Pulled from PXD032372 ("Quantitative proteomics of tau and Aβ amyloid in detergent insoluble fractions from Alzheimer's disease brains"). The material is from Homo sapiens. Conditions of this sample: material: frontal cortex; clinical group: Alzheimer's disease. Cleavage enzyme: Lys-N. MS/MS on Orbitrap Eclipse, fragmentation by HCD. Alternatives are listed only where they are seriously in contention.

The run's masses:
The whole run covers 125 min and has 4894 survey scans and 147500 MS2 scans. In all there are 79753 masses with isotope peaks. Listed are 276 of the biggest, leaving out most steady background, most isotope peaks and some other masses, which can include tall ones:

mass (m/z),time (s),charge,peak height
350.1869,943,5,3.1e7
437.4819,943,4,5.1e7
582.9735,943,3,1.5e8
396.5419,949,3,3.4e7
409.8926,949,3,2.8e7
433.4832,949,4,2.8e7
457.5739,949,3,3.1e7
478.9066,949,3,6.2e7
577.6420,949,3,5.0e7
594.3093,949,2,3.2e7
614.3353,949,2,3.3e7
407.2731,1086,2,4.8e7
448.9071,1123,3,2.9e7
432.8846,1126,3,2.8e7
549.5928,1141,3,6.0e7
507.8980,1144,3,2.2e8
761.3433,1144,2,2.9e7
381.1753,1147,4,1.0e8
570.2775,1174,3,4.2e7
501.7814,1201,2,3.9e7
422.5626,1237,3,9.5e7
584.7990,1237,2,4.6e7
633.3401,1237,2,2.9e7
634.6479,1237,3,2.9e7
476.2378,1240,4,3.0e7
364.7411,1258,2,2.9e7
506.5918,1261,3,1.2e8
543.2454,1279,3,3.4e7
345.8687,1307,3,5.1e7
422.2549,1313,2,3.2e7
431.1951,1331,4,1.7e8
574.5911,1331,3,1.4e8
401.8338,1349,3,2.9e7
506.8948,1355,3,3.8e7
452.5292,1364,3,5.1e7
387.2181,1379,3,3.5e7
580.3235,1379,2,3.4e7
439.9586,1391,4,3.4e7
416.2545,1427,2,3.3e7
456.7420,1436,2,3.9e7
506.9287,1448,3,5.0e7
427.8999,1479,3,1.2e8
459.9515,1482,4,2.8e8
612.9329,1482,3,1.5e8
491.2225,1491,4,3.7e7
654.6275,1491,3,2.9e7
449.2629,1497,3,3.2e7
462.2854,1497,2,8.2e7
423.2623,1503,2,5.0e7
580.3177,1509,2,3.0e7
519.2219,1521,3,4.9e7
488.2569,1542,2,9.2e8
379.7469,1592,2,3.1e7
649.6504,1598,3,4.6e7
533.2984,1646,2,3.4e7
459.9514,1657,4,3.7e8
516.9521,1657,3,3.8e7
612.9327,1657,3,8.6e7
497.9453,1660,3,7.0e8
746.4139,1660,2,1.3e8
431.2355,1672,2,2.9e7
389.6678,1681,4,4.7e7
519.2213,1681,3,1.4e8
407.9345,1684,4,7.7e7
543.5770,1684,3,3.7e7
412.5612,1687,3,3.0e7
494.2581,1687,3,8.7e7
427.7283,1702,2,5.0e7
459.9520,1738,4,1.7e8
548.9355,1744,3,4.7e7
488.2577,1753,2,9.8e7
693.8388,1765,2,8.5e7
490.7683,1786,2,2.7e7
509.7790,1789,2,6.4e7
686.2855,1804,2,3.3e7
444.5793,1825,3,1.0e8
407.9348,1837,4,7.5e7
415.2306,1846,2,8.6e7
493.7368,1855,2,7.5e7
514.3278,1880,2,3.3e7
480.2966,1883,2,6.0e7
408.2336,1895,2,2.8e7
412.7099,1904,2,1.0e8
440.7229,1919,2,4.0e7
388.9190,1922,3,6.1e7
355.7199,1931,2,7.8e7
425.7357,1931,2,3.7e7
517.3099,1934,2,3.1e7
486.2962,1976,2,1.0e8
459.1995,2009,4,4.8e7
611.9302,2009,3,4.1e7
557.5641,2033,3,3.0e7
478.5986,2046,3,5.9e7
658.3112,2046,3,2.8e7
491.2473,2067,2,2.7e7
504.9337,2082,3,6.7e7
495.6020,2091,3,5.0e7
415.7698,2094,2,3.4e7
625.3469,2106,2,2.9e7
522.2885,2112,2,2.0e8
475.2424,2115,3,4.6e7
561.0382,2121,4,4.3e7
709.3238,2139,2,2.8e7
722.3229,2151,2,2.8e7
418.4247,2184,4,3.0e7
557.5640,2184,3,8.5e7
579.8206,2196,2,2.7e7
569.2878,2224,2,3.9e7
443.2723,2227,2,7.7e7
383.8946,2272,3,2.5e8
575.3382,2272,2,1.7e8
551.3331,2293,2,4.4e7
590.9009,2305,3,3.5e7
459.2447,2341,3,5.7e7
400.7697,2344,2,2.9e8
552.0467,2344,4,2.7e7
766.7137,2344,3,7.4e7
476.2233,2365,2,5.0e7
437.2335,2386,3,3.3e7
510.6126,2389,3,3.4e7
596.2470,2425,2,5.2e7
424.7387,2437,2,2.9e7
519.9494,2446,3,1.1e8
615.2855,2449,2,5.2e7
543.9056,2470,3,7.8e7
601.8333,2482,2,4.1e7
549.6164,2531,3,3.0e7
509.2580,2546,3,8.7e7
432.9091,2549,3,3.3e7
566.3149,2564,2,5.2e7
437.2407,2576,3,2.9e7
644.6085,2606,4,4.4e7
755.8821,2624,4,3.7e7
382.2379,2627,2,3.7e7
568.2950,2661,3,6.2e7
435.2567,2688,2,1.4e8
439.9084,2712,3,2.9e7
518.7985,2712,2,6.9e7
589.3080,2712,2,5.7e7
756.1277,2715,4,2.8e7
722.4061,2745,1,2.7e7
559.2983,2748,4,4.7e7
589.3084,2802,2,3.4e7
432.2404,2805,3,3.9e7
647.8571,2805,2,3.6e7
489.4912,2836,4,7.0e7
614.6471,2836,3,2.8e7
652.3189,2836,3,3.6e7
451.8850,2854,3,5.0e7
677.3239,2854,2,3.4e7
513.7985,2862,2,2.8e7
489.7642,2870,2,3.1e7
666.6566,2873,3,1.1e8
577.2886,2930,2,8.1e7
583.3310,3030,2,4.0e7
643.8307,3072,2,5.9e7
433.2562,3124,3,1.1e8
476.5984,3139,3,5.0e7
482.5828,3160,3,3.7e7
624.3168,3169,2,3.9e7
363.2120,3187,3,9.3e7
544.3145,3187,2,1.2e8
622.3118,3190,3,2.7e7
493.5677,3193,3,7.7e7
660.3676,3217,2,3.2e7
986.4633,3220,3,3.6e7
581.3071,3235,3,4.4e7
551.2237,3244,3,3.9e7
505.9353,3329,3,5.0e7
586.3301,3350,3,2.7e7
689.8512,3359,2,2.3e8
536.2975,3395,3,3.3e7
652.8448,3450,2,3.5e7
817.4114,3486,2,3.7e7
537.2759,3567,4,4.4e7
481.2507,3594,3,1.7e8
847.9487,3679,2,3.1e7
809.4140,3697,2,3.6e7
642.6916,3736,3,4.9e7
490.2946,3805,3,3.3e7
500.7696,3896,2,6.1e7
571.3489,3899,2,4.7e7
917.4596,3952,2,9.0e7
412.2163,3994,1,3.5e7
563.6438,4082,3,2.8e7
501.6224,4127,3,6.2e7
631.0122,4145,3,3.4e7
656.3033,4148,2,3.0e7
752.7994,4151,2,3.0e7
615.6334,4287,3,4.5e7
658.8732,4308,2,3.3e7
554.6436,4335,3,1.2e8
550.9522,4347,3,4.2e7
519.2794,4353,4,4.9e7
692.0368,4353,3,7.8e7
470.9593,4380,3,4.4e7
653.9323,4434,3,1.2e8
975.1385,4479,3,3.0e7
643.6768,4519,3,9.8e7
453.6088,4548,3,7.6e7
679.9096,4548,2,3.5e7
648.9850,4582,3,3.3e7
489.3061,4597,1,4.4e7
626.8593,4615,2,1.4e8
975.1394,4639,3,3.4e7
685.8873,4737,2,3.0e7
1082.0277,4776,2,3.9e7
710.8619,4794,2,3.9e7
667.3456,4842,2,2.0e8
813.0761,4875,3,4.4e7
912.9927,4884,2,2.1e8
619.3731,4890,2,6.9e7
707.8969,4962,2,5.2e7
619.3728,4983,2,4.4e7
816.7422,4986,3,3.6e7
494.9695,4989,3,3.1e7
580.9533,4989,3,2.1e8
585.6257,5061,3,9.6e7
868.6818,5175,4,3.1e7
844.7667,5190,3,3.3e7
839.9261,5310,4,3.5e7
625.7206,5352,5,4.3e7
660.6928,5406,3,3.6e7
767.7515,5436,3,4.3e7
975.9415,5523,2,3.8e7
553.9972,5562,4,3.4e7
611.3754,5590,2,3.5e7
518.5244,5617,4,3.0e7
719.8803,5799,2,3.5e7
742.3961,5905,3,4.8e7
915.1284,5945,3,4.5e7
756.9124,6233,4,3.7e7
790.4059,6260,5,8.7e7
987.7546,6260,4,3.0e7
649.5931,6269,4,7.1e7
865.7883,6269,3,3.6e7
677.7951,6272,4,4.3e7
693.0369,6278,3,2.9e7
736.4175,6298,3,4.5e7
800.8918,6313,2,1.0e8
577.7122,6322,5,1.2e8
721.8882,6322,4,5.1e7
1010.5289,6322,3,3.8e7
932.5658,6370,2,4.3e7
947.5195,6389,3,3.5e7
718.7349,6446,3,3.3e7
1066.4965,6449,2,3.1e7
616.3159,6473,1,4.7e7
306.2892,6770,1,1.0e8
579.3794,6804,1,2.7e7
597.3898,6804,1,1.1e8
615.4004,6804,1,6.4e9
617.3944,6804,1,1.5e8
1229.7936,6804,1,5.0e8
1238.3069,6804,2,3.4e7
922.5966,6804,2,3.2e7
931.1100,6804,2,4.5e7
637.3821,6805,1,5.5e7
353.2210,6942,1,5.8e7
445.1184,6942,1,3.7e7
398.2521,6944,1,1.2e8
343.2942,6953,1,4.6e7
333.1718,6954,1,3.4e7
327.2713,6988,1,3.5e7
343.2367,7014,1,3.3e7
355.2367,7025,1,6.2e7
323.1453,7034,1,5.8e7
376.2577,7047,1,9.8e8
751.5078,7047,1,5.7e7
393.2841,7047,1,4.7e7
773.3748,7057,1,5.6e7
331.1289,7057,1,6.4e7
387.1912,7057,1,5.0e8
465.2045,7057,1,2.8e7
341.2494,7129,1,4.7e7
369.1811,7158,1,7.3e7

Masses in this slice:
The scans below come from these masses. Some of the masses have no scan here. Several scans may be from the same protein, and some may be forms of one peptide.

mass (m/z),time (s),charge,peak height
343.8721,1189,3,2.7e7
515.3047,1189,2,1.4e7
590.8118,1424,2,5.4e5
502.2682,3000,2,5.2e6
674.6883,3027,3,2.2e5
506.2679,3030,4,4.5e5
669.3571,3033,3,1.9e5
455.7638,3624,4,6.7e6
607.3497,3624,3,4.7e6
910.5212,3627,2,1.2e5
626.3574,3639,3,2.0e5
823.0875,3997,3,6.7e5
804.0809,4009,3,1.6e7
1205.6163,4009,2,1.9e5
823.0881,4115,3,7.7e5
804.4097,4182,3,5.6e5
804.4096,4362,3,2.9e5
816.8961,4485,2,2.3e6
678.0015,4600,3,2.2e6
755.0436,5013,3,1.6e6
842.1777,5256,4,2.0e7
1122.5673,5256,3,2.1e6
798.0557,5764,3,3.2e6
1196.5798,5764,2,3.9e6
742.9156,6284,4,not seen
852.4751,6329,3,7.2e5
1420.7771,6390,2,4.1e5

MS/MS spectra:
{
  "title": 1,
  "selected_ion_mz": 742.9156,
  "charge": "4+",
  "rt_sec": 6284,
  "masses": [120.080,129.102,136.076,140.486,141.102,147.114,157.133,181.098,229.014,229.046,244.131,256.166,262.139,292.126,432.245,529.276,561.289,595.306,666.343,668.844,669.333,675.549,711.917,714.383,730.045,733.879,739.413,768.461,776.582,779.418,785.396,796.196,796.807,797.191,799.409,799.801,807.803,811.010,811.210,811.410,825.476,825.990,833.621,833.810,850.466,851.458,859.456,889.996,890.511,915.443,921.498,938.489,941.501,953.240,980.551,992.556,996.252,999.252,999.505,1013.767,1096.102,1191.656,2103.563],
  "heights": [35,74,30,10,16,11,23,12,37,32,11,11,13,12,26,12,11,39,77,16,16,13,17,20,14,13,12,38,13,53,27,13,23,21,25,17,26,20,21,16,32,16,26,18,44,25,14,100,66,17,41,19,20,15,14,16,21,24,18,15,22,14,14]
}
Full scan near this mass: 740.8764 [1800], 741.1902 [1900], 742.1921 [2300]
Plausible peptides: {"KDAGTIAGLNVLRIINEPTAAAIAYGLDK": 0.99}
Fragment matches: 147.114 [y_1] | 262.139 [y_2] | 432.245 [y_4] | 595.306 [y_5] | 666.343 [y_6] | 779.418 [y_7] | 850.466 [y_8] | 921.498 [y_9] | 992.556 [y_10] | 244.131 [b_2] | 714.383 [b_8] | 941.501 [b_10] | 711.917 [b_14++] | 768.461 [b_15++] | 825.476 [b_16++] | 889.996 [b_17++] | 129.102 [y_1-H2O] | 980.551 [b_19-NH3++] | 256.166 [int(AAI)] | 292.126 [int(AYG)] | 136.076 [Y immonium]

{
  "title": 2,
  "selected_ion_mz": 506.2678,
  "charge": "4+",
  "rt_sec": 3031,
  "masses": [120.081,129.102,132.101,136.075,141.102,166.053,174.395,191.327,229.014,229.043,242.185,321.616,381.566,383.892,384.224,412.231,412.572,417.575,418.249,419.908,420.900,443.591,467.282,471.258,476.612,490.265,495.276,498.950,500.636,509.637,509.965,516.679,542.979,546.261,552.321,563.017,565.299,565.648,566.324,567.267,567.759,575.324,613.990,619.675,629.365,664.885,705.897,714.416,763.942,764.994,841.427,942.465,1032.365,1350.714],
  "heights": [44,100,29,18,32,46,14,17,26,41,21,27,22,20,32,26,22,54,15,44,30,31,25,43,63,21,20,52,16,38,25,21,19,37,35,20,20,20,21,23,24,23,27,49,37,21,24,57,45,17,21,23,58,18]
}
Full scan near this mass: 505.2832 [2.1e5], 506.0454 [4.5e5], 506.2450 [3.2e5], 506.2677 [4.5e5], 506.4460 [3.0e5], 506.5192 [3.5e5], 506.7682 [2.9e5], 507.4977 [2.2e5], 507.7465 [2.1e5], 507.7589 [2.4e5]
Plausible peptides: {"KRLIGRRFDDAVVQSDM(+15.99)": 0.90}
Fragment matches: 166.053 [y_1] | 381.566 [b_9+++] | 629.365 [b_10++] | 419.908 [b_10+++] | 664.885 [b_11++] | 443.591 [b_11+++] | 714.416 [b_12++] | 476.612 [b_12+++] | 763.942 [b_13++] | 509.637 [b_13+++] | 552.321 [b_14+++] | 619.675 [b_16+++] | 705.897 [b_12-NH3++] | 120.081 [F immonium]

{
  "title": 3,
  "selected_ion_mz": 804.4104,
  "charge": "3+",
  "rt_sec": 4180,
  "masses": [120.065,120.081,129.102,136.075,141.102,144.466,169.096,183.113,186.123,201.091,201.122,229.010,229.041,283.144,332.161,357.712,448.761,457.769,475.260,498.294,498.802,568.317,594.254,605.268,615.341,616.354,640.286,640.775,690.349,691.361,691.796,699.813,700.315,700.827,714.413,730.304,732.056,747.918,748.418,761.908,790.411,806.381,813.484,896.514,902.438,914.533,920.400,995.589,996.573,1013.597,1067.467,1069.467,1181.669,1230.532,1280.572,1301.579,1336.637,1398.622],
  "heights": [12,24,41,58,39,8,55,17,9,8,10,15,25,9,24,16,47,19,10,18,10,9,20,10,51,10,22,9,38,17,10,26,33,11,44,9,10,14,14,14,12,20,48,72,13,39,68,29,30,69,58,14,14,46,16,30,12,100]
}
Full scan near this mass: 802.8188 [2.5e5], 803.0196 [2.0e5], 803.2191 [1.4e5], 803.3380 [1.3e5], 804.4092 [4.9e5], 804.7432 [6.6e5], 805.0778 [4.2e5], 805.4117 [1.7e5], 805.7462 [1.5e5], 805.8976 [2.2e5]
Plausible peptides: {"KTVTNAVVTVPAYFN(+0.98)DSQRQAT": 0.95}
Fragment matches: 120.065 [y_1] | 475.260 [y_4] | 690.349 [y_6] | 920.400 [y_8] | 1067.467 [y_9] | 1230.532 [y_10] | 1301.579 [y_11] | 1398.622 [y_12] | 699.813 [y_12++] | 615.341 [b_6] | 714.413 [b_7] | 357.712 [b_7++] | 813.484 [b_8] | 914.533 [b_9] | 457.769 [b_9++] | 1013.597 [b_10] | 1181.669 [b_12] | 896.514 [b_9-H2O] | 448.761 [b_9-H2O++] | 995.589 [b_10-H2O] | 996.573 [b_10-NH3] | 498.294 [b_10-H2O++] | 141.102 [int(PA-CO)] | 169.096 [int(PA)] | 183.113 [int(TV-H2O)] | 201.122 [int(TV)] | 332.161 [int(PAY)] | 594.254 [int(PAYFN(+0.98))] | 120.081 [F immonium] | 136.075 [Y immonium] | 700.315 [y_12++ isotope]

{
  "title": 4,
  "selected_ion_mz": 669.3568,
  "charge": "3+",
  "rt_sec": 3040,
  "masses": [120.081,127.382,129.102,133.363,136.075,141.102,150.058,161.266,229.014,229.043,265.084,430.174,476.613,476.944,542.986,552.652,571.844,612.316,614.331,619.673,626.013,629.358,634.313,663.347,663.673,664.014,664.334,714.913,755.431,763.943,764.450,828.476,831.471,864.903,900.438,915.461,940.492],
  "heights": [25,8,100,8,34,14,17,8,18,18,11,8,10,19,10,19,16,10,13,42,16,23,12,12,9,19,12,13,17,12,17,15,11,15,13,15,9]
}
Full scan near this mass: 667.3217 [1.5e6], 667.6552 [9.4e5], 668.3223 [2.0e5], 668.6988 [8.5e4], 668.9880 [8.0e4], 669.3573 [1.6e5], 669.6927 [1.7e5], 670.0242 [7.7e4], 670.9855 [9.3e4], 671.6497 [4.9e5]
Against scan 2, the neutral mass is about 15.99 Da lighter. Recurring here: that scan's b_10++ and b_13++. Moved by the same mass: scan 2's y_1 to 150.058.
Plausible peptides: {"KRLIGRRFDDAVVQSDM": 0.90}
Fragment matches: 150.058 [y_1] | 265.084 [y_2] | 571.844 [b_9++] | 629.358 [b_10++] | 763.943 [b_13++] | 755.431 [b_13-NH3++] | 663.347 [parent-H2O+++] | 663.673 [parent-NH3+++] | 120.081 [F immonium] | 764.450 [b_13++ isotope]

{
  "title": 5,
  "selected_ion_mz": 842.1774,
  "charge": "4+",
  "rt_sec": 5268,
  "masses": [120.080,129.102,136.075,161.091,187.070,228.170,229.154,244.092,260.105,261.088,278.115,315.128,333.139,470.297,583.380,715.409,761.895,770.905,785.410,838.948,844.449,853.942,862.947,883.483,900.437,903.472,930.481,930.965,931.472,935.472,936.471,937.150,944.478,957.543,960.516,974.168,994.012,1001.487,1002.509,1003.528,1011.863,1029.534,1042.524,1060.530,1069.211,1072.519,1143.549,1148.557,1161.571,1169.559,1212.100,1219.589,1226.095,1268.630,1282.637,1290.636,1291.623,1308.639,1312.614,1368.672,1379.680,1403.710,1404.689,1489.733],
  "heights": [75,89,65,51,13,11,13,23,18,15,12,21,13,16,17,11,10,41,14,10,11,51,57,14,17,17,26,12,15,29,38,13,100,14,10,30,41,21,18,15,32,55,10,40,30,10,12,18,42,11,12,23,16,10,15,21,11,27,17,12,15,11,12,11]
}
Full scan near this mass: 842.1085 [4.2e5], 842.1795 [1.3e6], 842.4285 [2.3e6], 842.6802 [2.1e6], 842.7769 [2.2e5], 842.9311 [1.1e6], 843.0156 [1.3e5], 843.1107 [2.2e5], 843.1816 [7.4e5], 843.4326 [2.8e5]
Plausible peptides: {"KVEIIANDQGNRTTPSYVAFTDTERLIGDAA": 0.99}
Fragment matches: 161.091 [y_2] | 333.139 [y_4] | 715.409 [y_7] | 844.449 [y_8] | 1060.530 [y_10] | 1161.571 [y_11] | 1308.639 [y_12] | 1379.680 [y_13] | 228.170 [b_2] | 470.297 [b_4] | 583.380 [b_5] | 883.483 [b_8] | 770.905 [b_14++] | 862.947 [b_16++] | 944.478 [b_17++] | 994.012 [b_18++] | 1029.534 [b_19++] | 936.471 [b_25+++] | 974.168 [b_26+++] | 1011.863 [b_27+++] | 1069.211 [b_29+++] | 315.128 [y_4-H2O] | 1042.524 [y_10-H2O] | 1143.549 [y_11-H2O] | 1290.636 [y_12-H2O] | 1291.623 [y_12-NH3] | 1169.559 [y_22-NH3++] | 761.895 [b_14-H2O++] | 853.942 [b_16-H2O++] | 935.472 [b_17-H2O++] | 187.070 [int(DA)] | 244.092 [int(DQ)] | 120.080 [F immonium] | 136.075 [Y immonium]

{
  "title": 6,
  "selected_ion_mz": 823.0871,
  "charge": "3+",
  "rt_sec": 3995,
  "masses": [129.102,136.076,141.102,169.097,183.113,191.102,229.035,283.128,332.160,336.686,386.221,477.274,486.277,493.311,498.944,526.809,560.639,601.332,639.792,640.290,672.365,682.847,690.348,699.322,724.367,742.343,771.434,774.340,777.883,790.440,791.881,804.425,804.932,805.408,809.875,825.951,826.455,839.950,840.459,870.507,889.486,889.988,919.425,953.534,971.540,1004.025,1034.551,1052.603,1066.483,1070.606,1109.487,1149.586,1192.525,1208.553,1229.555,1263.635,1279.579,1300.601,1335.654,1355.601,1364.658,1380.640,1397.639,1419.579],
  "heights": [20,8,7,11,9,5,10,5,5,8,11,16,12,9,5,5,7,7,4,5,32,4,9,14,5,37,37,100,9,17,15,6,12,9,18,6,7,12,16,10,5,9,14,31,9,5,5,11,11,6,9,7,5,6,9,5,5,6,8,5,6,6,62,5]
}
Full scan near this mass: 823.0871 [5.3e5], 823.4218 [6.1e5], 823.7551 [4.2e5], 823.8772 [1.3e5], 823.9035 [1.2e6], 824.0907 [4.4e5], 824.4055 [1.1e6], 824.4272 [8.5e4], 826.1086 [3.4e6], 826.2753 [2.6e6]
Plausible peptides: {"GKTVTNAVVTVPAYFNDSQRQAT": 0.90}
Fragment matches: 191.102 [y_2] | 690.348 [y_6] | 919.425 [y_8] | 1066.483 [y_9] | 1229.555 [y_10] | 1300.601 [y_11] | 1397.639 [y_12] | 699.322 [y_12++] | 601.332 [b_6] | 672.365 [b_7] | 336.686 [b_7++] | 771.434 [b_8] | 386.221 [b_8++] | 870.507 [b_9] | 971.540 [b_10] | 486.277 [b_10++] | 1070.606 [b_11] | 1380.640 [y_12-NH3] | 169.097 [b_2-NH3] | 953.534 [b_10-H2O] | 477.274 [b_10-H2O++] | 1052.603 [b_11-H2O] | 526.809 [b_11-H2O++] | 332.160 [int(PAY)] | 136.076 [Y immonium]

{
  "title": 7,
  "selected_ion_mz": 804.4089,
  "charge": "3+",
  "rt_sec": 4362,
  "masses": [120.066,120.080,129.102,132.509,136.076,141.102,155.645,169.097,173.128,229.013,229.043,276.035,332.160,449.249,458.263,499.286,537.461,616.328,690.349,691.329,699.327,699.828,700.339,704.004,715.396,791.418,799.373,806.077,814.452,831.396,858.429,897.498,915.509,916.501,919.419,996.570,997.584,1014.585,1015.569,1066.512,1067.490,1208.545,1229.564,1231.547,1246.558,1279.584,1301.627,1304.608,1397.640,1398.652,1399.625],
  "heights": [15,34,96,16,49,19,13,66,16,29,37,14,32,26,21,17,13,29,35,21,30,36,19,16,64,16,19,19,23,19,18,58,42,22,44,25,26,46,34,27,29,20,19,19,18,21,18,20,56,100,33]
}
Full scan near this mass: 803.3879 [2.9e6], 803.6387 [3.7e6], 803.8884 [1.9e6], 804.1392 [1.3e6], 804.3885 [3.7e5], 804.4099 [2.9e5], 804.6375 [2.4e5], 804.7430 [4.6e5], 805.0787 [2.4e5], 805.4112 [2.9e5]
Compared with scan 6, the neutral mass is about 56.03 Da lighter. Shared peaks include scan 6's y_6, y_8, y_10, y_12 and y_12++. Moved by the same mass, divided by the ion's charge: that scan's b_7 to 616.328 (b_6 here), b_8 to 715.396 (b_7 here), b_10 to 915.509 (b_9 here), b_10++ to 458.263 (b_9++ here), b_11 to 1014.585 (b_10 here).
Plausible peptides: {"KTVTN(+0.98)AVVTVPAYFNDSQRQAT": 0.80, "none of these": 0.20}
Fragment matches: 120.066 [y_1] | 690.349 [y_6] | 919.419 [y_8] | 1066.512 [y_9] | 1229.564 [y_10] | 1397.640 [y_12] | 699.327 [y_12++] | 799.373 [y_14++] | 616.328 [b_6] | 715.396 [b_7] | 814.452 [b_8] | 915.509 [b_9] | 458.263 [b_9++] | 1014.585 [b_10] | 897.498 [b_9-H2O] | 449.249 [b_9-H2O++] | 996.570 [b_10-H2O] | 499.286 [b_10-NH3++] | 141.102 [int(PA-CO)] | 169.097 [int(PA)] | 332.160 [int(PAY)] | 120.080 [F immonium] | 136.076 [Y immonium] | 699.828 [y_12++ isotope]

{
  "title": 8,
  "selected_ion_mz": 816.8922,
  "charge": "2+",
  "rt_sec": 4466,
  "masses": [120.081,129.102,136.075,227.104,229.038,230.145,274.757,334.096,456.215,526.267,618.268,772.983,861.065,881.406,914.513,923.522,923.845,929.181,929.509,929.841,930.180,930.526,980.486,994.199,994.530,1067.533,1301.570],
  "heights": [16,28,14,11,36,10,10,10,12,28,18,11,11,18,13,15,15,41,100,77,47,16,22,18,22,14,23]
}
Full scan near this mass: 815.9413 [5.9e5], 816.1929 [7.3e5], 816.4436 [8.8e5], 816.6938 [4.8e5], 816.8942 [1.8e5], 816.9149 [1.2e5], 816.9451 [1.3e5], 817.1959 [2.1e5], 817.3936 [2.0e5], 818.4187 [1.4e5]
Plausible peptides: {"KSFYPEEVSSM(+15.99)VLT": 0.90}
Fragment matches: 526.267 [b_4] | 881.406 [b_7] | 980.486 [b_8] | 1301.570 [b_11] | 120.081 [F immonium] | 136.075 [Y immonium]

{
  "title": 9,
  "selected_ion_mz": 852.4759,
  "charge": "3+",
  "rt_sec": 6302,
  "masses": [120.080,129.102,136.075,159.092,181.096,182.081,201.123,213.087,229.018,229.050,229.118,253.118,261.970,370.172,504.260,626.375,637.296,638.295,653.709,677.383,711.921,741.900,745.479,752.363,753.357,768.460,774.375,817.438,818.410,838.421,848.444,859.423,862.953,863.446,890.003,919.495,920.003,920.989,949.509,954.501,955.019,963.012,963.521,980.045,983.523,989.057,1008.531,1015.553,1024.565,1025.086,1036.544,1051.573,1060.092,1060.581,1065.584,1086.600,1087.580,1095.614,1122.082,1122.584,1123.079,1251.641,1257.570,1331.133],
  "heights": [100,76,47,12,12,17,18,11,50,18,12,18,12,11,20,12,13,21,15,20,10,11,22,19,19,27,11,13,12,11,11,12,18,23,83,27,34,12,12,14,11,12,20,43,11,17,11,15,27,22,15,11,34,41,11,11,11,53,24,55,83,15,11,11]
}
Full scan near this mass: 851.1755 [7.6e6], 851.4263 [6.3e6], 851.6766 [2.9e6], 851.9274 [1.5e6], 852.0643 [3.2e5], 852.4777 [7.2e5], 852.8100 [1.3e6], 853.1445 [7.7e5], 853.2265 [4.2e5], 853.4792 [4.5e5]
Relative to scan 1, this peptide measures about 413.23 Da lighter. The peaks in common include scan 1's b_14++, b_15++ and b_17++. Shifted by that mass: that scan's y_5 to 182.081 (y_1 here), y_6 to 253.118 (y_2 here).
Plausible peptides: {"KDAGTIAGLNVLRIINEPTAAAIAY": 0.90}
Fragment matches: 182.081 [y_1] | 253.118 [y_2] | 711.921 [b_14++] | 768.460 [b_15++] | 890.003 [b_17++] | 989.057 [b_19++] | 1024.565 [b_20++] | 1060.092 [b_21++] | 1095.614 [b_22++] | 980.045 [b_19-H2O++] | 1015.553 [b_20-H2O++] | 1051.573 [b_21-NH3++] | 1086.600 [b_22-H2O++] | 136.075 [Y immonium]

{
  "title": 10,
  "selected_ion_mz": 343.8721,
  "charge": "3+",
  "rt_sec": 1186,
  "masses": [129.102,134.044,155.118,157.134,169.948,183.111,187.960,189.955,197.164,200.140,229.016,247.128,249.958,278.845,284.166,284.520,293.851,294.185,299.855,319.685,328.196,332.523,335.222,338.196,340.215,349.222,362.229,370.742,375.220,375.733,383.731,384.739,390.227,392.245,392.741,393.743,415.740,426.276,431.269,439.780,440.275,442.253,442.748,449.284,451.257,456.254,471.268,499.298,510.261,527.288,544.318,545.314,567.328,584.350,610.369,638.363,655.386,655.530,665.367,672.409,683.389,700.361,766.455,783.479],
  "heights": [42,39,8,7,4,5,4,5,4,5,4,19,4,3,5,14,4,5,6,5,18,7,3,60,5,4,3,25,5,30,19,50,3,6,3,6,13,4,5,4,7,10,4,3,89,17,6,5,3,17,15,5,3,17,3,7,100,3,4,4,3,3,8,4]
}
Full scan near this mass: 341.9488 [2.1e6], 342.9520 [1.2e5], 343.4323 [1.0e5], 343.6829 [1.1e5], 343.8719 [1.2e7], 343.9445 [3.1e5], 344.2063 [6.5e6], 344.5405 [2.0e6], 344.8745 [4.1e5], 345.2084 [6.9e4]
Plausible peptides: {"KALRDAKLD": 0.99}
Fragment matches: 134.044 [y_1] | 247.128 [y_2] | 375.220 [y_3] | 415.740 [y_7++] | 451.257 [y_8++] | 200.140 [b_2] | 584.350 [b_5] | 655.386 [b_6] | 328.196 [b_6++] | 783.479 [b_7] | 392.245 [b_7++] | 700.361 [y_6-NH3] | 442.253 [y_8-H2O++] | 442.748 [y_8-NH3++] | 183.111 [b_2-NH3] | 567.328 [b_5-NH3] | 284.166 [b_5-NH3++] | 638.363 [b_6-NH3] | 319.685 [b_6-NH3++] | 766.455 [b_7-NH3] | 383.731 [b_7-NH3++] | 439.780 [b_8-H2O++] | 440.275 [b_8-NH3++] | 338.196 [parent-NH3+++] | 456.254 [int(ALRD)] | 471.268 [int(RDAK)]

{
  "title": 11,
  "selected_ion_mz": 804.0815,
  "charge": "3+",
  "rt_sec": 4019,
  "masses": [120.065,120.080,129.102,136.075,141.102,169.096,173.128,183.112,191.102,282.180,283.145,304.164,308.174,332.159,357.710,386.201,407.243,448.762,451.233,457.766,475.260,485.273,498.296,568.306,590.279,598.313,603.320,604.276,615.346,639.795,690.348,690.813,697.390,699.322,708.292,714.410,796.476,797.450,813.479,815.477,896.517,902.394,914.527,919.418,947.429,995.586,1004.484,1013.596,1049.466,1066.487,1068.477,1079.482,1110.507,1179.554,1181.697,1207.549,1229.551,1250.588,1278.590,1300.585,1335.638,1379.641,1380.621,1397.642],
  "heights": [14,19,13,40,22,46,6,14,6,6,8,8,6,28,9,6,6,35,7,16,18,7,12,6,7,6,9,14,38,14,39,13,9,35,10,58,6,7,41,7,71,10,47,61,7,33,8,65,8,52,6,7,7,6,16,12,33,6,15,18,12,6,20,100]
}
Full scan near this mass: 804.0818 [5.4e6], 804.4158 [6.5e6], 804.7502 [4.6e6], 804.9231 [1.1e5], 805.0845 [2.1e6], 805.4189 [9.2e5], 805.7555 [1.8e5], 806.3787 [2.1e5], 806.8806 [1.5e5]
Relative to scan 3, this peptide measures about 0.99 Da lighter. The peaks in common include that scan's b_7++, b_8, b_9, b_9++, b_10, y_1, y_4 and y_6. Shifted by that mass: scan 3's y_8 to 919.418, y_9 to 1066.487, y_10 to 1229.551, y_11 to 1300.585, y_12 to 1397.642.
Plausible peptides: {"KTVTNAVVTVPAYFNDSQRQAT": 0.99}
Fragment matches: 120.065 [y_1] | 191.102 [y_2] | 475.260 [y_4] | 603.320 [y_5] | 690.348 [y_6] | 919.418 [y_8] | 1066.487 [y_9] | 1229.551 [y_10] | 1300.585 [y_11] | 1397.642 [y_12] | 699.322 [y_12++] | 615.346 [b_6] | 308.174 [b_6++] | 714.410 [b_7] | 357.710 [b_7++] | 813.479 [b_8] | 407.243 [b_8++] | 914.527 [b_9] | 457.766 [b_9++] | 1013.596 [b_10] | 902.394 [y_8-NH3] | 1049.466 [y_9-NH3] | 1380.621 [y_12-NH3] | 690.813 [y_12-NH3++] | 598.313 [b_6-NH3] | 697.390 [b_7-NH3] | 896.517 [b_9-H2O] | 448.762 [b_9-H2O++] | 995.586 [b_10-H2O] | 498.296 [b_10-H2O++] | 141.102 [int(PA-CO)] | 169.096 [int(PA)] | 332.159 [int(PAY)] | 386.201 [int(VTNA)] | 708.292 [int(PAYFND)] | 120.080 [F immonium] | 136.075 [Y immonium]

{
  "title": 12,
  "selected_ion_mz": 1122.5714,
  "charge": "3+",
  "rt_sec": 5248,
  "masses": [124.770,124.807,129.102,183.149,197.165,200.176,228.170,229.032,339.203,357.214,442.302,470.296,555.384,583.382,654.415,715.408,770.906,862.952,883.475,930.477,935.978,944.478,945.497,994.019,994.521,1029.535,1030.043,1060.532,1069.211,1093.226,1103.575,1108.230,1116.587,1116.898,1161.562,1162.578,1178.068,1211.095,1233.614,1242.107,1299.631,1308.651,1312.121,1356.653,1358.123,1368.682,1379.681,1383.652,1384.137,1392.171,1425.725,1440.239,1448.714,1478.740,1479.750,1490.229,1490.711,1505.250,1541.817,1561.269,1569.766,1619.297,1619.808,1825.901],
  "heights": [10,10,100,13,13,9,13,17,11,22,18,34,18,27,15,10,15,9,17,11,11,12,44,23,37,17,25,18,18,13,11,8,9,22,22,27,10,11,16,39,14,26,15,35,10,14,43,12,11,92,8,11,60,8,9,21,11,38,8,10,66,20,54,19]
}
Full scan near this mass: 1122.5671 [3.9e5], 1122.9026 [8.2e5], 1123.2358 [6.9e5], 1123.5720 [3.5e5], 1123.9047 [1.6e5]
The same neutral mass as scan 5, at another charge and at about the same time. The peaks in common include scan 5's b_17++, b_18++, b_19++, y_7, y_10, y_11, y_12 and y_13.
Plausible peptides: {"KVEIIANDQGNRTTPSYVAFTDTERLIGDAA": 0.99}
Fragment matches: 715.408 [y_7] | 945.497 [y_9] | 1060.532 [y_10] | 1161.562 [y_11] | 1308.651 [y_12] | 1379.681 [y_13] | 1478.740 [y_14] | 1825.901 [y_17] | 1178.068 [y_22++] | 1242.107 [y_23++] | 1299.631 [y_24++] | 1356.653 [y_25++] | 1392.171 [y_26++] | 1448.714 [y_27++] | 1505.250 [y_28++] | 1569.766 [y_29++] | 1619.297 [y_30++] | 228.170 [b_2] | 357.214 [b_3] | 470.296 [b_4] | 583.382 [b_5] | 654.415 [b_6] | 883.475 [b_8] | 770.906 [b_14++] | 862.952 [b_16++] | 944.478 [b_17++] | 994.019 [b_18++] | 1029.535 [b_19++] | 1211.095 [b_22++] | 1233.614 [y_23-NH3++] | 1383.652 [y_26-NH3++] | 1561.269 [y_29-NH3++] | 339.203 [b_3-H2O] | 994.521 [b_9-NH3] | 935.978 [b_17-NH3++] | 200.176 [a_2] | 442.302 [a_4] | 555.384 [a_5] | 1116.587 [parent-H2O+++] | 1116.898 [parent-NH3+++] | 1030.043 [b_19++ isotope] | 1479.750 [y_14 isotope] | 1619.808 [y_30++ isotope]

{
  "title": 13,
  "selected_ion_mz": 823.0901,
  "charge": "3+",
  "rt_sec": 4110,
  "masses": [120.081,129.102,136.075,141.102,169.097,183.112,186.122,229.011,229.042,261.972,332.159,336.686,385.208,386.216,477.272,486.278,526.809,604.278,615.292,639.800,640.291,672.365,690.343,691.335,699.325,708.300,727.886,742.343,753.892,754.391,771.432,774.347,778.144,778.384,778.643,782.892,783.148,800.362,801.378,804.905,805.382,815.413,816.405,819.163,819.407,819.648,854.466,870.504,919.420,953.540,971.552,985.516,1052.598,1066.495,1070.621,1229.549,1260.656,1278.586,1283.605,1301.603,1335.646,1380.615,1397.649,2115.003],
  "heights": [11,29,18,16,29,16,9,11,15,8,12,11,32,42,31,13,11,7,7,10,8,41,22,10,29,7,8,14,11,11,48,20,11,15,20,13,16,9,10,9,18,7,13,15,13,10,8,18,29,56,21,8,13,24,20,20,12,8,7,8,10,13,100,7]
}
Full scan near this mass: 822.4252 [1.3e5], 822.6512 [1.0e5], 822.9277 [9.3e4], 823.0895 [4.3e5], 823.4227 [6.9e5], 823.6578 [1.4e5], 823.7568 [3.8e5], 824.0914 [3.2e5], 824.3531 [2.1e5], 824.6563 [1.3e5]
Same precursor as scan 6, but 2 min later. The peaks in common include that scan's b_10++, b_11, y_6, y_8, y_9, y_10, y_12 and y_12++.
Plausible peptides: {"GKTVTNAVVTVPAYFNDSQRQAT": 0.90}
Fragment matches: 690.343 [y_6] | 805.382 [y_7] | 919.420 [y_8] | 1066.495 [y_9] | 1229.549 [y_10] | 1397.649 [y_12] | 699.325 [y_12++] | 186.122 [b_2] | 672.365 [b_7] | 336.686 [b_7++] | 771.432 [b_8] | 386.216 [b_8++] | 870.504 [b_9] | 971.552 [b_10] | 486.278 [b_10++] | 1070.621 [b_11] | 1380.615 [y_12-NH3] | 169.097 [b_2-NH3] | 953.540 [b_10-H2O] | 477.272 [b_10-H2O++] | 1052.598 [b_11-H2O] | 526.809 [b_11-H2O++] | 332.159 [int(PAY)] | 708.300 [int(PAYFND)] | 120.081 [F immonium] | 136.075 [Y immonium]

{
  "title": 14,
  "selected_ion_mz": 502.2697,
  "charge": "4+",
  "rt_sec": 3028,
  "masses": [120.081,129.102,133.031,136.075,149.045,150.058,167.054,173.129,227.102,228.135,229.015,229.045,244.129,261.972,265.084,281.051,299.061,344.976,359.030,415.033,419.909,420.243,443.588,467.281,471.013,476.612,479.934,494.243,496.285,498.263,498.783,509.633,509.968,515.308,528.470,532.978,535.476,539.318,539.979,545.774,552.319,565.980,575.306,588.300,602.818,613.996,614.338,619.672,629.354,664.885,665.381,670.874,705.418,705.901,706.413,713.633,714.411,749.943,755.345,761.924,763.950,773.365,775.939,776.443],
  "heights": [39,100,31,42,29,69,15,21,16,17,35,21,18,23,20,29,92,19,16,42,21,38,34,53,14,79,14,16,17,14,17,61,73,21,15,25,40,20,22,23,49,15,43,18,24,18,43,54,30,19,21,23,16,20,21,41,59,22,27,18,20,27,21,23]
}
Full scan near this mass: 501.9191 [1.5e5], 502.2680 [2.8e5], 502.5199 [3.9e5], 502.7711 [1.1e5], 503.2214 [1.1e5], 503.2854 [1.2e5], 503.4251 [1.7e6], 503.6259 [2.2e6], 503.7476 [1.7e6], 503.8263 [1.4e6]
The same neutral mass as scan 4, in a different charge state and at about the same time. Shared peaks include that scan's b_10++, b_13++, y_1 and y_2.
Plausible peptides: {"KRLIGRRFDDAVVQSDM": 0.90}
Fragment matches: 150.058 [y_1] | 265.084 [y_2] | 629.354 [b_10++] | 419.909 [b_10+++] | 443.588 [b_11+++] | 714.411 [b_12++] | 476.612 [b_12+++] | 763.950 [b_13++] | 509.633 [b_13+++] | 552.319 [b_14+++] | 619.672 [b_16+++] | 705.901 [b_12-NH3++] | 575.306 [int(RRFD)] | 120.081 [F immonium] | 509.968 [b_13+++ isotope]

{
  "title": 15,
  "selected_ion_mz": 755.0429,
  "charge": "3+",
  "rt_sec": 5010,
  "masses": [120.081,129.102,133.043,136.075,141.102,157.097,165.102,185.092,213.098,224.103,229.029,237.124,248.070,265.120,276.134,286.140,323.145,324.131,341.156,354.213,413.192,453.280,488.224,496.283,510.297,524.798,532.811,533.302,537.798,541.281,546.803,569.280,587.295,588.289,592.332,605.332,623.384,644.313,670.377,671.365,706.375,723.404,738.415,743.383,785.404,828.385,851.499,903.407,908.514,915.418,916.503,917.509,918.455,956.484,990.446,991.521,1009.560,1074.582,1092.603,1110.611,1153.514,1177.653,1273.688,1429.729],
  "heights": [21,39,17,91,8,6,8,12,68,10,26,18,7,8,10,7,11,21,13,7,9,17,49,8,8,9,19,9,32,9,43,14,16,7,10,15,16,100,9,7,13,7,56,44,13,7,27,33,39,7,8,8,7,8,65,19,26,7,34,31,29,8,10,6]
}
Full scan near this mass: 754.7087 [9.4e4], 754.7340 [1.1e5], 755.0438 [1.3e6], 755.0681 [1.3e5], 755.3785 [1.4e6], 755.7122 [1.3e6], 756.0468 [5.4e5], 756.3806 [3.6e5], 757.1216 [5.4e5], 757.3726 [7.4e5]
Plausible peptides: {"KGPAVGIDLGTTYSC(+57.02)VGVFQHG": 0.99}
Fragment matches: 213.098 [y_2] | 341.156 [y_3] | 488.224 [y_4] | 587.295 [y_5] | 644.313 [y_6] | 743.383 [y_7] | 903.407 [y_8] | 990.446 [y_9] | 1153.514 [y_10] | 354.213 [b_4] | 453.280 [b_5] | 510.297 [b_6] | 623.384 [b_7] | 738.415 [b_8] | 851.499 [b_9] | 908.514 [b_10] | 1009.560 [b_11] | 1110.611 [b_12] | 1273.688 [b_13] | 323.145 [y_3-H2O] | 324.131 [y_3-NH3] | 496.283 [b_11-H2O++] | 1092.603 [b_12-H2O] | 546.803 [b_12-H2O++] | 129.102 [int(VG-CO)] | 157.097 [int(VG)] | 237.124 [int(TY-CO)] | 248.070 [int(SC(+57.02))] | 265.120 [int(TY)] | 276.134 [int(FQ)] | 286.140 [int(GID)] | 413.192 [int(FQH)] | 120.081 [F immonium] | 133.043 [C(cam) immonium] | 136.075 [Y immonium]

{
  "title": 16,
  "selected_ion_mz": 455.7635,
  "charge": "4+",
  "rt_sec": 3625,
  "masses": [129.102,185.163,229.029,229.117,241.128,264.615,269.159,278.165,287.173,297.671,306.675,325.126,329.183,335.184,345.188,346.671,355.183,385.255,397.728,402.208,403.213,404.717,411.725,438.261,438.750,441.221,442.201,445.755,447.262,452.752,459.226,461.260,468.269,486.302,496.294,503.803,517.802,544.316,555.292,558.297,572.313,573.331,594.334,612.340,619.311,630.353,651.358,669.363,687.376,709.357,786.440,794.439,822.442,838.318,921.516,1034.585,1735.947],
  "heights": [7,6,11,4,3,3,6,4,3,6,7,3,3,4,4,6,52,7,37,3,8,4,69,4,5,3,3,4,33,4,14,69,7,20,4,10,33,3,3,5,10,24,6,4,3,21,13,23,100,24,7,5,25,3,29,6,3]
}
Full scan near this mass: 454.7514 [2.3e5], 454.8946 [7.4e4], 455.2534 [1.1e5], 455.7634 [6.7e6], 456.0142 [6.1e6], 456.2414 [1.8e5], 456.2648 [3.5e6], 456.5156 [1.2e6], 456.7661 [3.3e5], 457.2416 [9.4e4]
Plausible peptides: {"KSQIHDIVLVGGSTRIP": 0.99}
Fragment matches: 385.255 [y_3] | 486.302 [y_4] | 573.331 [y_5] | 287.173 [y_5++] | 630.353 [y_6] | 687.376 [y_7] | 786.440 [y_8] | 594.334 [b_5] | 297.671 [b_5++] | 709.357 [b_6] | 355.183 [b_6++] | 822.442 [b_7] | 411.725 [b_7++] | 921.516 [b_8] | 461.260 [b_8++] | 1034.585 [b_9] | 517.802 [b_9++] | 278.165 [y_5-H2O++] | 612.340 [y_6-H2O] | 306.675 [y_6-H2O++] | 669.363 [y_7-H2O] | 335.184 [y_7-H2O++] | 794.439 [y_15-NH3++] | 346.671 [b_6-NH3++] | 403.213 [b_7-NH3++] | 452.752 [b_8-NH3++] | 229.117 [int(DI)] | 329.183 [int(SQI)] | 345.188 [int(STR)] | 402.208 [int(GSTR)]

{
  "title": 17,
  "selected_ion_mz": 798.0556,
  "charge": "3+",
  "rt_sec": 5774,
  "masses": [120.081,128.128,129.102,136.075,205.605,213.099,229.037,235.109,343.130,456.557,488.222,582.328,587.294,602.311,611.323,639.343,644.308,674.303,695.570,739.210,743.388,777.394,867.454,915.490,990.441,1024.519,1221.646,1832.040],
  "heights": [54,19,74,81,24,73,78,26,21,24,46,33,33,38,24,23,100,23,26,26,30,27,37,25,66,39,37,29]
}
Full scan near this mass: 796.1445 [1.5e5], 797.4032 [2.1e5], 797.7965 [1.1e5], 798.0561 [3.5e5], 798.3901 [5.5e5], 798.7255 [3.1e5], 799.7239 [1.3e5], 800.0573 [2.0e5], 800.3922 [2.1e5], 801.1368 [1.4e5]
Relative to scan 15, the neutral mass is about 129.04 Da heavier. Recurring here: scan 15's y_2, y_4, y_5, y_6, y_7 and y_9. Shifted by that mass: that scan's b_5 to 582.328 (b_6 here), b_6 to 639.343 (b_7 here), b_8 to 867.454 (b_9 here).
Plausible peptides: {"(+42.01)-SKGPAVGIDLGTTYSC(+57.02)VGVFQHG": 0.90}
Fragment matches: 213.099 [y_2] | 488.222 [y_4] | 587.294 [y_5] | 644.308 [y_6] | 743.388 [y_7] | 990.441 [y_9] | 582.328 [b_6] | 639.343 [b_7] | 867.454 [b_9] | 1221.646 [b_13-H2O] | 611.323 [b_13-H2O++] | 120.081 [F immonium] | 136.075 [Y immonium]

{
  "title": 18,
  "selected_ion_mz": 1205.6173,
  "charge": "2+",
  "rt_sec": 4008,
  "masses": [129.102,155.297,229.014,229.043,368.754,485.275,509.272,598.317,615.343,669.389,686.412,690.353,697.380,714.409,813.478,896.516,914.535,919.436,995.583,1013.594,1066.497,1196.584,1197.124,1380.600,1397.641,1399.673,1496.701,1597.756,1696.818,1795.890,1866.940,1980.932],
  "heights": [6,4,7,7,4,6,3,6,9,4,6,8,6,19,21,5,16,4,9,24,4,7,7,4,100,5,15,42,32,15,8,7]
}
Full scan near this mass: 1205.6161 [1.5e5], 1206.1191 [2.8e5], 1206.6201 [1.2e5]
Same neutral mass as scan 11, at another charge and at about the same time. The peaks in common include that scan's b_7, b_8, b_9, b_10, y_6, y_8, y_9 and y_12.
Plausible peptides: {"KTVTNAVVTVPAYFNDSQRQAT": 0.90}
Fragment matches: 690.353 [y_6] | 919.436 [y_8] | 1066.497 [y_9] | 1397.641 [y_12] | 1496.701 [y_13] | 1597.756 [y_14] | 1696.818 [y_15] | 1795.890 [y_16] | 1866.940 [y_17] | 615.343 [b_6] | 714.409 [b_7] | 813.478 [b_8] | 914.535 [b_9] | 1013.594 [b_10] | 1380.600 [y_12-NH3] | 598.317 [b_6-NH3] | 697.380 [b_7-NH3] | 896.516 [b_9-H2O] | 995.583 [b_10-H2O] | 686.412 [a_7] | 1197.124 [parent-NH3++]

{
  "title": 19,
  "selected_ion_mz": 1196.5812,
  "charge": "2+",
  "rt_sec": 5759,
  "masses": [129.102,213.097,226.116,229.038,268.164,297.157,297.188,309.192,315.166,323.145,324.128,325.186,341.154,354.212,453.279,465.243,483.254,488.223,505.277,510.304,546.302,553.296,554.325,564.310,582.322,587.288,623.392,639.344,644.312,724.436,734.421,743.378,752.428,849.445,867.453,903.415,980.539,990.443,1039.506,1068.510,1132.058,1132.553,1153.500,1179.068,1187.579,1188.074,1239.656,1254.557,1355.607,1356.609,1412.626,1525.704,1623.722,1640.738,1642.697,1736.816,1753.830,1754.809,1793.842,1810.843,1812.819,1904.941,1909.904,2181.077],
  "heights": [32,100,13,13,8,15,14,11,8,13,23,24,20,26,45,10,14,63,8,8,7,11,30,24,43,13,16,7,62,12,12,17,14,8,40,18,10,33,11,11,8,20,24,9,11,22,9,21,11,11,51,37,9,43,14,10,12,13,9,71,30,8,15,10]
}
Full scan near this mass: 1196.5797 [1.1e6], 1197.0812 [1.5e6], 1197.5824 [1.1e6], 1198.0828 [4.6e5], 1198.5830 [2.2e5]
Same neutral mass as scan 17, at another charge and at about the same time. The peaks in common include that scan's b_7, b_9, y_2, y_4, y_5, y_6, y_7 and y_9.
Plausible peptides: {"(+42.01)-SKGPAVGIDLGTTYSC(+57.02)VGVFQHG": 0.95}
Fragment matches: 213.097 [y_2] | 341.154 [y_3] | 488.223 [y_4] | 587.288 [y_5] | 644.312 [y_6] | 743.378 [y_7] | 903.415 [y_8] | 990.443 [y_9] | 1153.500 [y_10] | 1254.557 [y_11] | 1355.607 [y_12] | 1412.626 [y_13] | 1525.704 [y_14] | 1640.738 [y_15] | 1753.830 [y_16] | 1810.843 [y_17] | 1909.904 [y_18] | 1039.506 [y_20++] | 1132.058 [y_22++] | 315.166 [b_3] | 483.254 [b_5] | 582.322 [b_6] | 639.344 [b_7] | 752.428 [b_8] | 867.453 [b_9] | 980.539 [b_10] | 1239.656 [b_13] | 1904.941 [b_19] | 323.145 [y_3-H2O] | 324.128 [y_3-NH3] | 1623.722 [y_15-NH3] | 297.157 [b_3-H2O] | 465.243 [b_5-H2O] | 564.310 [b_6-H2O] | 734.421 [b_8-H2O] | 849.445 [b_9-H2O] | 554.325 [a_6] | 724.436 [a_8] | 1187.579 [parent-H2O++] | 1188.074 [parent-NH3++] | 226.116 [int(GPA)] | 268.164 [int(PAV)] | 325.186 [int(GPAV)] | 354.212 [int(KGPA)] | 553.296 [int(PAVGID)] | 1132.553 [y_22++ isotope] | 1356.609 [y_12 isotope]

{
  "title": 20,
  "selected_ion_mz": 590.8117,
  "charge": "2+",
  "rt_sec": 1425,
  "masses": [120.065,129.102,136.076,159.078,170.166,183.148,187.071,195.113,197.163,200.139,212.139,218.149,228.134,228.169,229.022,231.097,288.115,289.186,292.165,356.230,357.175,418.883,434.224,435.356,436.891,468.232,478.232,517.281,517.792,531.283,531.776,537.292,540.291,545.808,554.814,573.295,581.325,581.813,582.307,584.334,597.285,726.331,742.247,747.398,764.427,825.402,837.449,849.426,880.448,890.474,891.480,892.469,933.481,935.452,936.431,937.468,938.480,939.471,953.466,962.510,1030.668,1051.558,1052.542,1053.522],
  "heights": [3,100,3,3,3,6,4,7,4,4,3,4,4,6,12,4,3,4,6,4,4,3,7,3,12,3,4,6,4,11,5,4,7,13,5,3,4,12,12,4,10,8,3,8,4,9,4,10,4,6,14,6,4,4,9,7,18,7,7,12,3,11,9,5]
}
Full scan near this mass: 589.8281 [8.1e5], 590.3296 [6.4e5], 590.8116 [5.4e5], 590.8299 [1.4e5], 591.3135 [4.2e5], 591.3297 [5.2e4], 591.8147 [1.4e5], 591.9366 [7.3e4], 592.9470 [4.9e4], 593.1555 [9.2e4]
Plausible peptides: {"KVQVEYKGET": 0.99}
Fragment matches: 120.065 [y_1] | 434.224 [y_4] | 597.285 [y_5] | 726.331 [y_6] | 825.402 [y_7] | 953.466 [y_8] | 1052.542 [y_9] | 228.169 [b_2] | 356.230 [b_3] | 584.334 [b_5] | 747.398 [b_6] | 531.283 [b_9++] | 231.097 [y_2-H2O] | 288.115 [y_3-H2O] | 935.452 [y_8-H2O] | 936.431 [y_8-NH3] | 468.232 [y_8-H2O++] | 581.813 [parent-H2O++] | 582.307 [parent-NH3++] | 357.175 [int(QVE)] | 478.232 [int(EYKG)] | 136.076 [Y immonium]

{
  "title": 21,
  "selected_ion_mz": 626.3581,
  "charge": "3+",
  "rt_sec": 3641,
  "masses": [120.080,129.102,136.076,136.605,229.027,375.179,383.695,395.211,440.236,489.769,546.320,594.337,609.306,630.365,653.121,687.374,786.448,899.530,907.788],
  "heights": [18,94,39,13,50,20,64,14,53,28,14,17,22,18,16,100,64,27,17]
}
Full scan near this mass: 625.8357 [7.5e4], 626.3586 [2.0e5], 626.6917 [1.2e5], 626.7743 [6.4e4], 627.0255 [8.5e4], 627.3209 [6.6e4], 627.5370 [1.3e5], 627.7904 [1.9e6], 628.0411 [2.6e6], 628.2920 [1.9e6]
Plausible peptides: {"KSQIHD(+57.02)IVLVGGSTRIP": 0.30, "KSQIH(+57.02)DIVLVGGSTRIP": 0.10, "none of these": 0.60}
Same sequence; the site is what is uncertain.
Fragment matches (first sequence): 630.365 [y_6] | 687.374 [y_7] | 786.448 [y_8] | 899.530 [y_9] | 594.337 [b_5] | 383.695 [b_6++] | 440.236 [b_7++] | 489.769 [b_8++] | 546.320 [b_9++] | 375.179 [b_6-NH3++]

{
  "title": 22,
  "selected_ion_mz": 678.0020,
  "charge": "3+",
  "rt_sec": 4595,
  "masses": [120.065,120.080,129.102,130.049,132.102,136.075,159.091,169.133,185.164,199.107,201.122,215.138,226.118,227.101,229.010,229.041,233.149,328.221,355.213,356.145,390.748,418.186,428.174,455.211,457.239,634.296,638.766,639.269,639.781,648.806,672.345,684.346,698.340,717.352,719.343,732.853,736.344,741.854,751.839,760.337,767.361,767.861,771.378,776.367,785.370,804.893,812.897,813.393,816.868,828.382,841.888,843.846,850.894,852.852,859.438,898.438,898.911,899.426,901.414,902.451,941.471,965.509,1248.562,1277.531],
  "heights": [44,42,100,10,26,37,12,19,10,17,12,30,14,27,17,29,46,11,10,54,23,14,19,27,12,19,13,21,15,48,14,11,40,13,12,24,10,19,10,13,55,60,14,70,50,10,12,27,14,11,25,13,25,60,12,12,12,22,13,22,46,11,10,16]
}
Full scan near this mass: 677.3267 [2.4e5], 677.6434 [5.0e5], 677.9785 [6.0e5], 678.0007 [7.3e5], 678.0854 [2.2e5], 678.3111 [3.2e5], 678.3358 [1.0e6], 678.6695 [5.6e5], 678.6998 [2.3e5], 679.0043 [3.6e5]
Plausible peptides: {"KGETKSFYPEEVSSMVLT": 0.99}
Fragment matches: 120.065 [y_1] | 233.149 [y_2] | 941.471 [b_8] | 648.806 [b_11++] | 698.340 [b_12++] | 741.854 [b_13++] | 785.370 [b_14++] | 850.894 [b_15++] | 215.138 [y_2-H2O] | 732.853 [b_13-H2O++] | 776.367 [b_14-H2O++] | 841.888 [b_15-H2O++] | 356.145 [int(PEE)] | 455.211 [int(PEEV)] | 120.080 [F immonium] | 136.075 [Y immonium]

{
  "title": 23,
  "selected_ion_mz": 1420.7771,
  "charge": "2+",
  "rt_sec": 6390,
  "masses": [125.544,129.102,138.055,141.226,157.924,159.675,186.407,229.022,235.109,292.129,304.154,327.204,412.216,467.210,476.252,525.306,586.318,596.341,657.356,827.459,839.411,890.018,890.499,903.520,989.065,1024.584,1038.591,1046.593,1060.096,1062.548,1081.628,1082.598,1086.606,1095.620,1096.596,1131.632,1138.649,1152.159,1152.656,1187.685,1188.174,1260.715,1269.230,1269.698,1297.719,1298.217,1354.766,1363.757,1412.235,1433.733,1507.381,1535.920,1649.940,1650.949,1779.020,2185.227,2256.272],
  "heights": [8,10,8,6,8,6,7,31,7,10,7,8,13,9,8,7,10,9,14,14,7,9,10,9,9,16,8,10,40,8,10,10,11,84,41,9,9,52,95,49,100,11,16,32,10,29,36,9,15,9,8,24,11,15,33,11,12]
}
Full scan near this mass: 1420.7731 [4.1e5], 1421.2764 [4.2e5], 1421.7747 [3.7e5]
Against scan 9, this peptide measures about 285.13 Da heavier. The peaks in common include that scan's b_17++, b_19++, b_20++, b_21++ and b_22++. Moved by the same mass: that scan's y_1 to 467.210 (y_4 here).
Plausible peptides: {"KDAGTIAGLNVLRIINEPTAAAIAYGLD": 0.99}
Fragment matches: 304.154 [y_3] | 467.210 [y_4] | 1062.548 [y_11] | 586.318 [b_6] | 657.356 [b_7] | 827.459 [b_9] | 1535.920 [b_15] | 1649.940 [b_16] | 1779.020 [b_17] | 890.018 [b_17++] | 989.065 [b_19++] | 1024.584 [b_20++] | 1060.096 [b_21++] | 1095.620 [b_22++] | 1152.159 [b_23++] | 1187.685 [b_24++] | 1269.230 [b_25++] | 1297.719 [b_26++] | 1086.606 [b_22-H2O++] | 1260.715 [b_25-NH3++] | 235.109 [int(AY)] | 292.129 [int(AYG)] | 327.204 [int(LNV)] | 412.216 [int(PTAAA)] | 525.306 [int(PTAAAI)] | 1152.656 [b_23++ isotope] | 1298.217 [b_26++ isotope] | 1650.949 [b_16 isotope]

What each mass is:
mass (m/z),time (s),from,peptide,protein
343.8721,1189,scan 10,KALRDAKLD,HSPA8 (or a close relative)
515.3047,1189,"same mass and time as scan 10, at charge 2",KALRDAKLD,HSPA8 (or a close relative)
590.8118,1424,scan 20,KVQVEYKGET,HSPA8 (or a close relative)
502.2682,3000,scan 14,KRLIGRRFDDAVVQSDM,HSPA8
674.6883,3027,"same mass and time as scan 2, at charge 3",KRLIGRRFDDAVVQSDM(+15.99),HSPA8
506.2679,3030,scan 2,KRLIGRRFDDAVVQSDM(+15.99),HSPA8
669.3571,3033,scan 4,KRLIGRRFDDAVVQSDM,HSPA8
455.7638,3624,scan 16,KSQIHDIVLVGGSTRIP,HSPA8
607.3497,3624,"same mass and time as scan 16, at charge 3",KSQIHDIVLVGGSTRIP,HSPA8
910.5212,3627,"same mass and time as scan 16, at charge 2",KSQIHDIVLVGGSTRIP,HSPA8
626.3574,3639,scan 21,KSQIHD(+57.02)IVLVGGSTRIP (only a guess),"HSPA8, if the peptide is right"
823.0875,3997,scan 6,GKTVTNAVVTVPAYFNDSQRQAT,-
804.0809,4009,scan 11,KTVTNAVVTVPAYFNDSQRQAT,HSPA8
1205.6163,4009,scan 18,KTVTNAVVTVPAYFNDSQRQAT,HSPA8
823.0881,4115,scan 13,GKTVTNAVVTVPAYFNDSQRQAT,-
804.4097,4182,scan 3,KTVTNAVVTVPAYFN(+0.98)DSQRQAT,HSPA8
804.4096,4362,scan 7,KTVTN(+0.98)AVVTVPAYFNDSQRQAT (uncertain),"HSPA8, if the peptide is right"
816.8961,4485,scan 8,KSFYPEEVSSM(+15.99)VLT,HSPA8
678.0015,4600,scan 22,KGETKSFYPEEVSSMVLT,HSPA8
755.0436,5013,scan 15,KGPAVGIDLGTTYSC(+57.02)VGVFQHG,HSPA8
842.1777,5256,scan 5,KVEIIANDQGNRTTPSYVAFTDTERLIGDAA,HSPA8 (or a close relative)
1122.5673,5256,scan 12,KVEIIANDQGNRTTPSYVAFTDTERLIGDAA,HSPA8 (or a close relative)
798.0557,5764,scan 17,(+42.01)-SKGPAVGIDLGTTYSC(+57.02)VGVFQHG,HSPA8
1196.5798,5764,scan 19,(+42.01)-SKGPAVGIDLGTTYSC(+57.02)VGVFQHG,HSPA8
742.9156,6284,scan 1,KDAGTIAGLNVLRIINEPTAAAIAYGLDK,HSPA8
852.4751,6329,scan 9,KDAGTIAGLNVLRIINEPTAAAIAY,HSPA8
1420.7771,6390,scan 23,KDAGTIAGLNVLRIINEPTAAAIAYGLD,HSPA8

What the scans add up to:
- Scans 1, 2, 3, 4, 5, 8, 9, 10, 11, 12, 14, 15, 16, 17, 18, 19, 20, 22 and 23: 13 peptides of Heat shock cognate 71 kDa protein (HSPA8, P11142). These scans cover residues 2-55, 71-87, 102-125, 137-187 and 319-344 of its 646 residues. 3 of the peptides could also come from a close relative. Scans 7 and 21 may belong here too.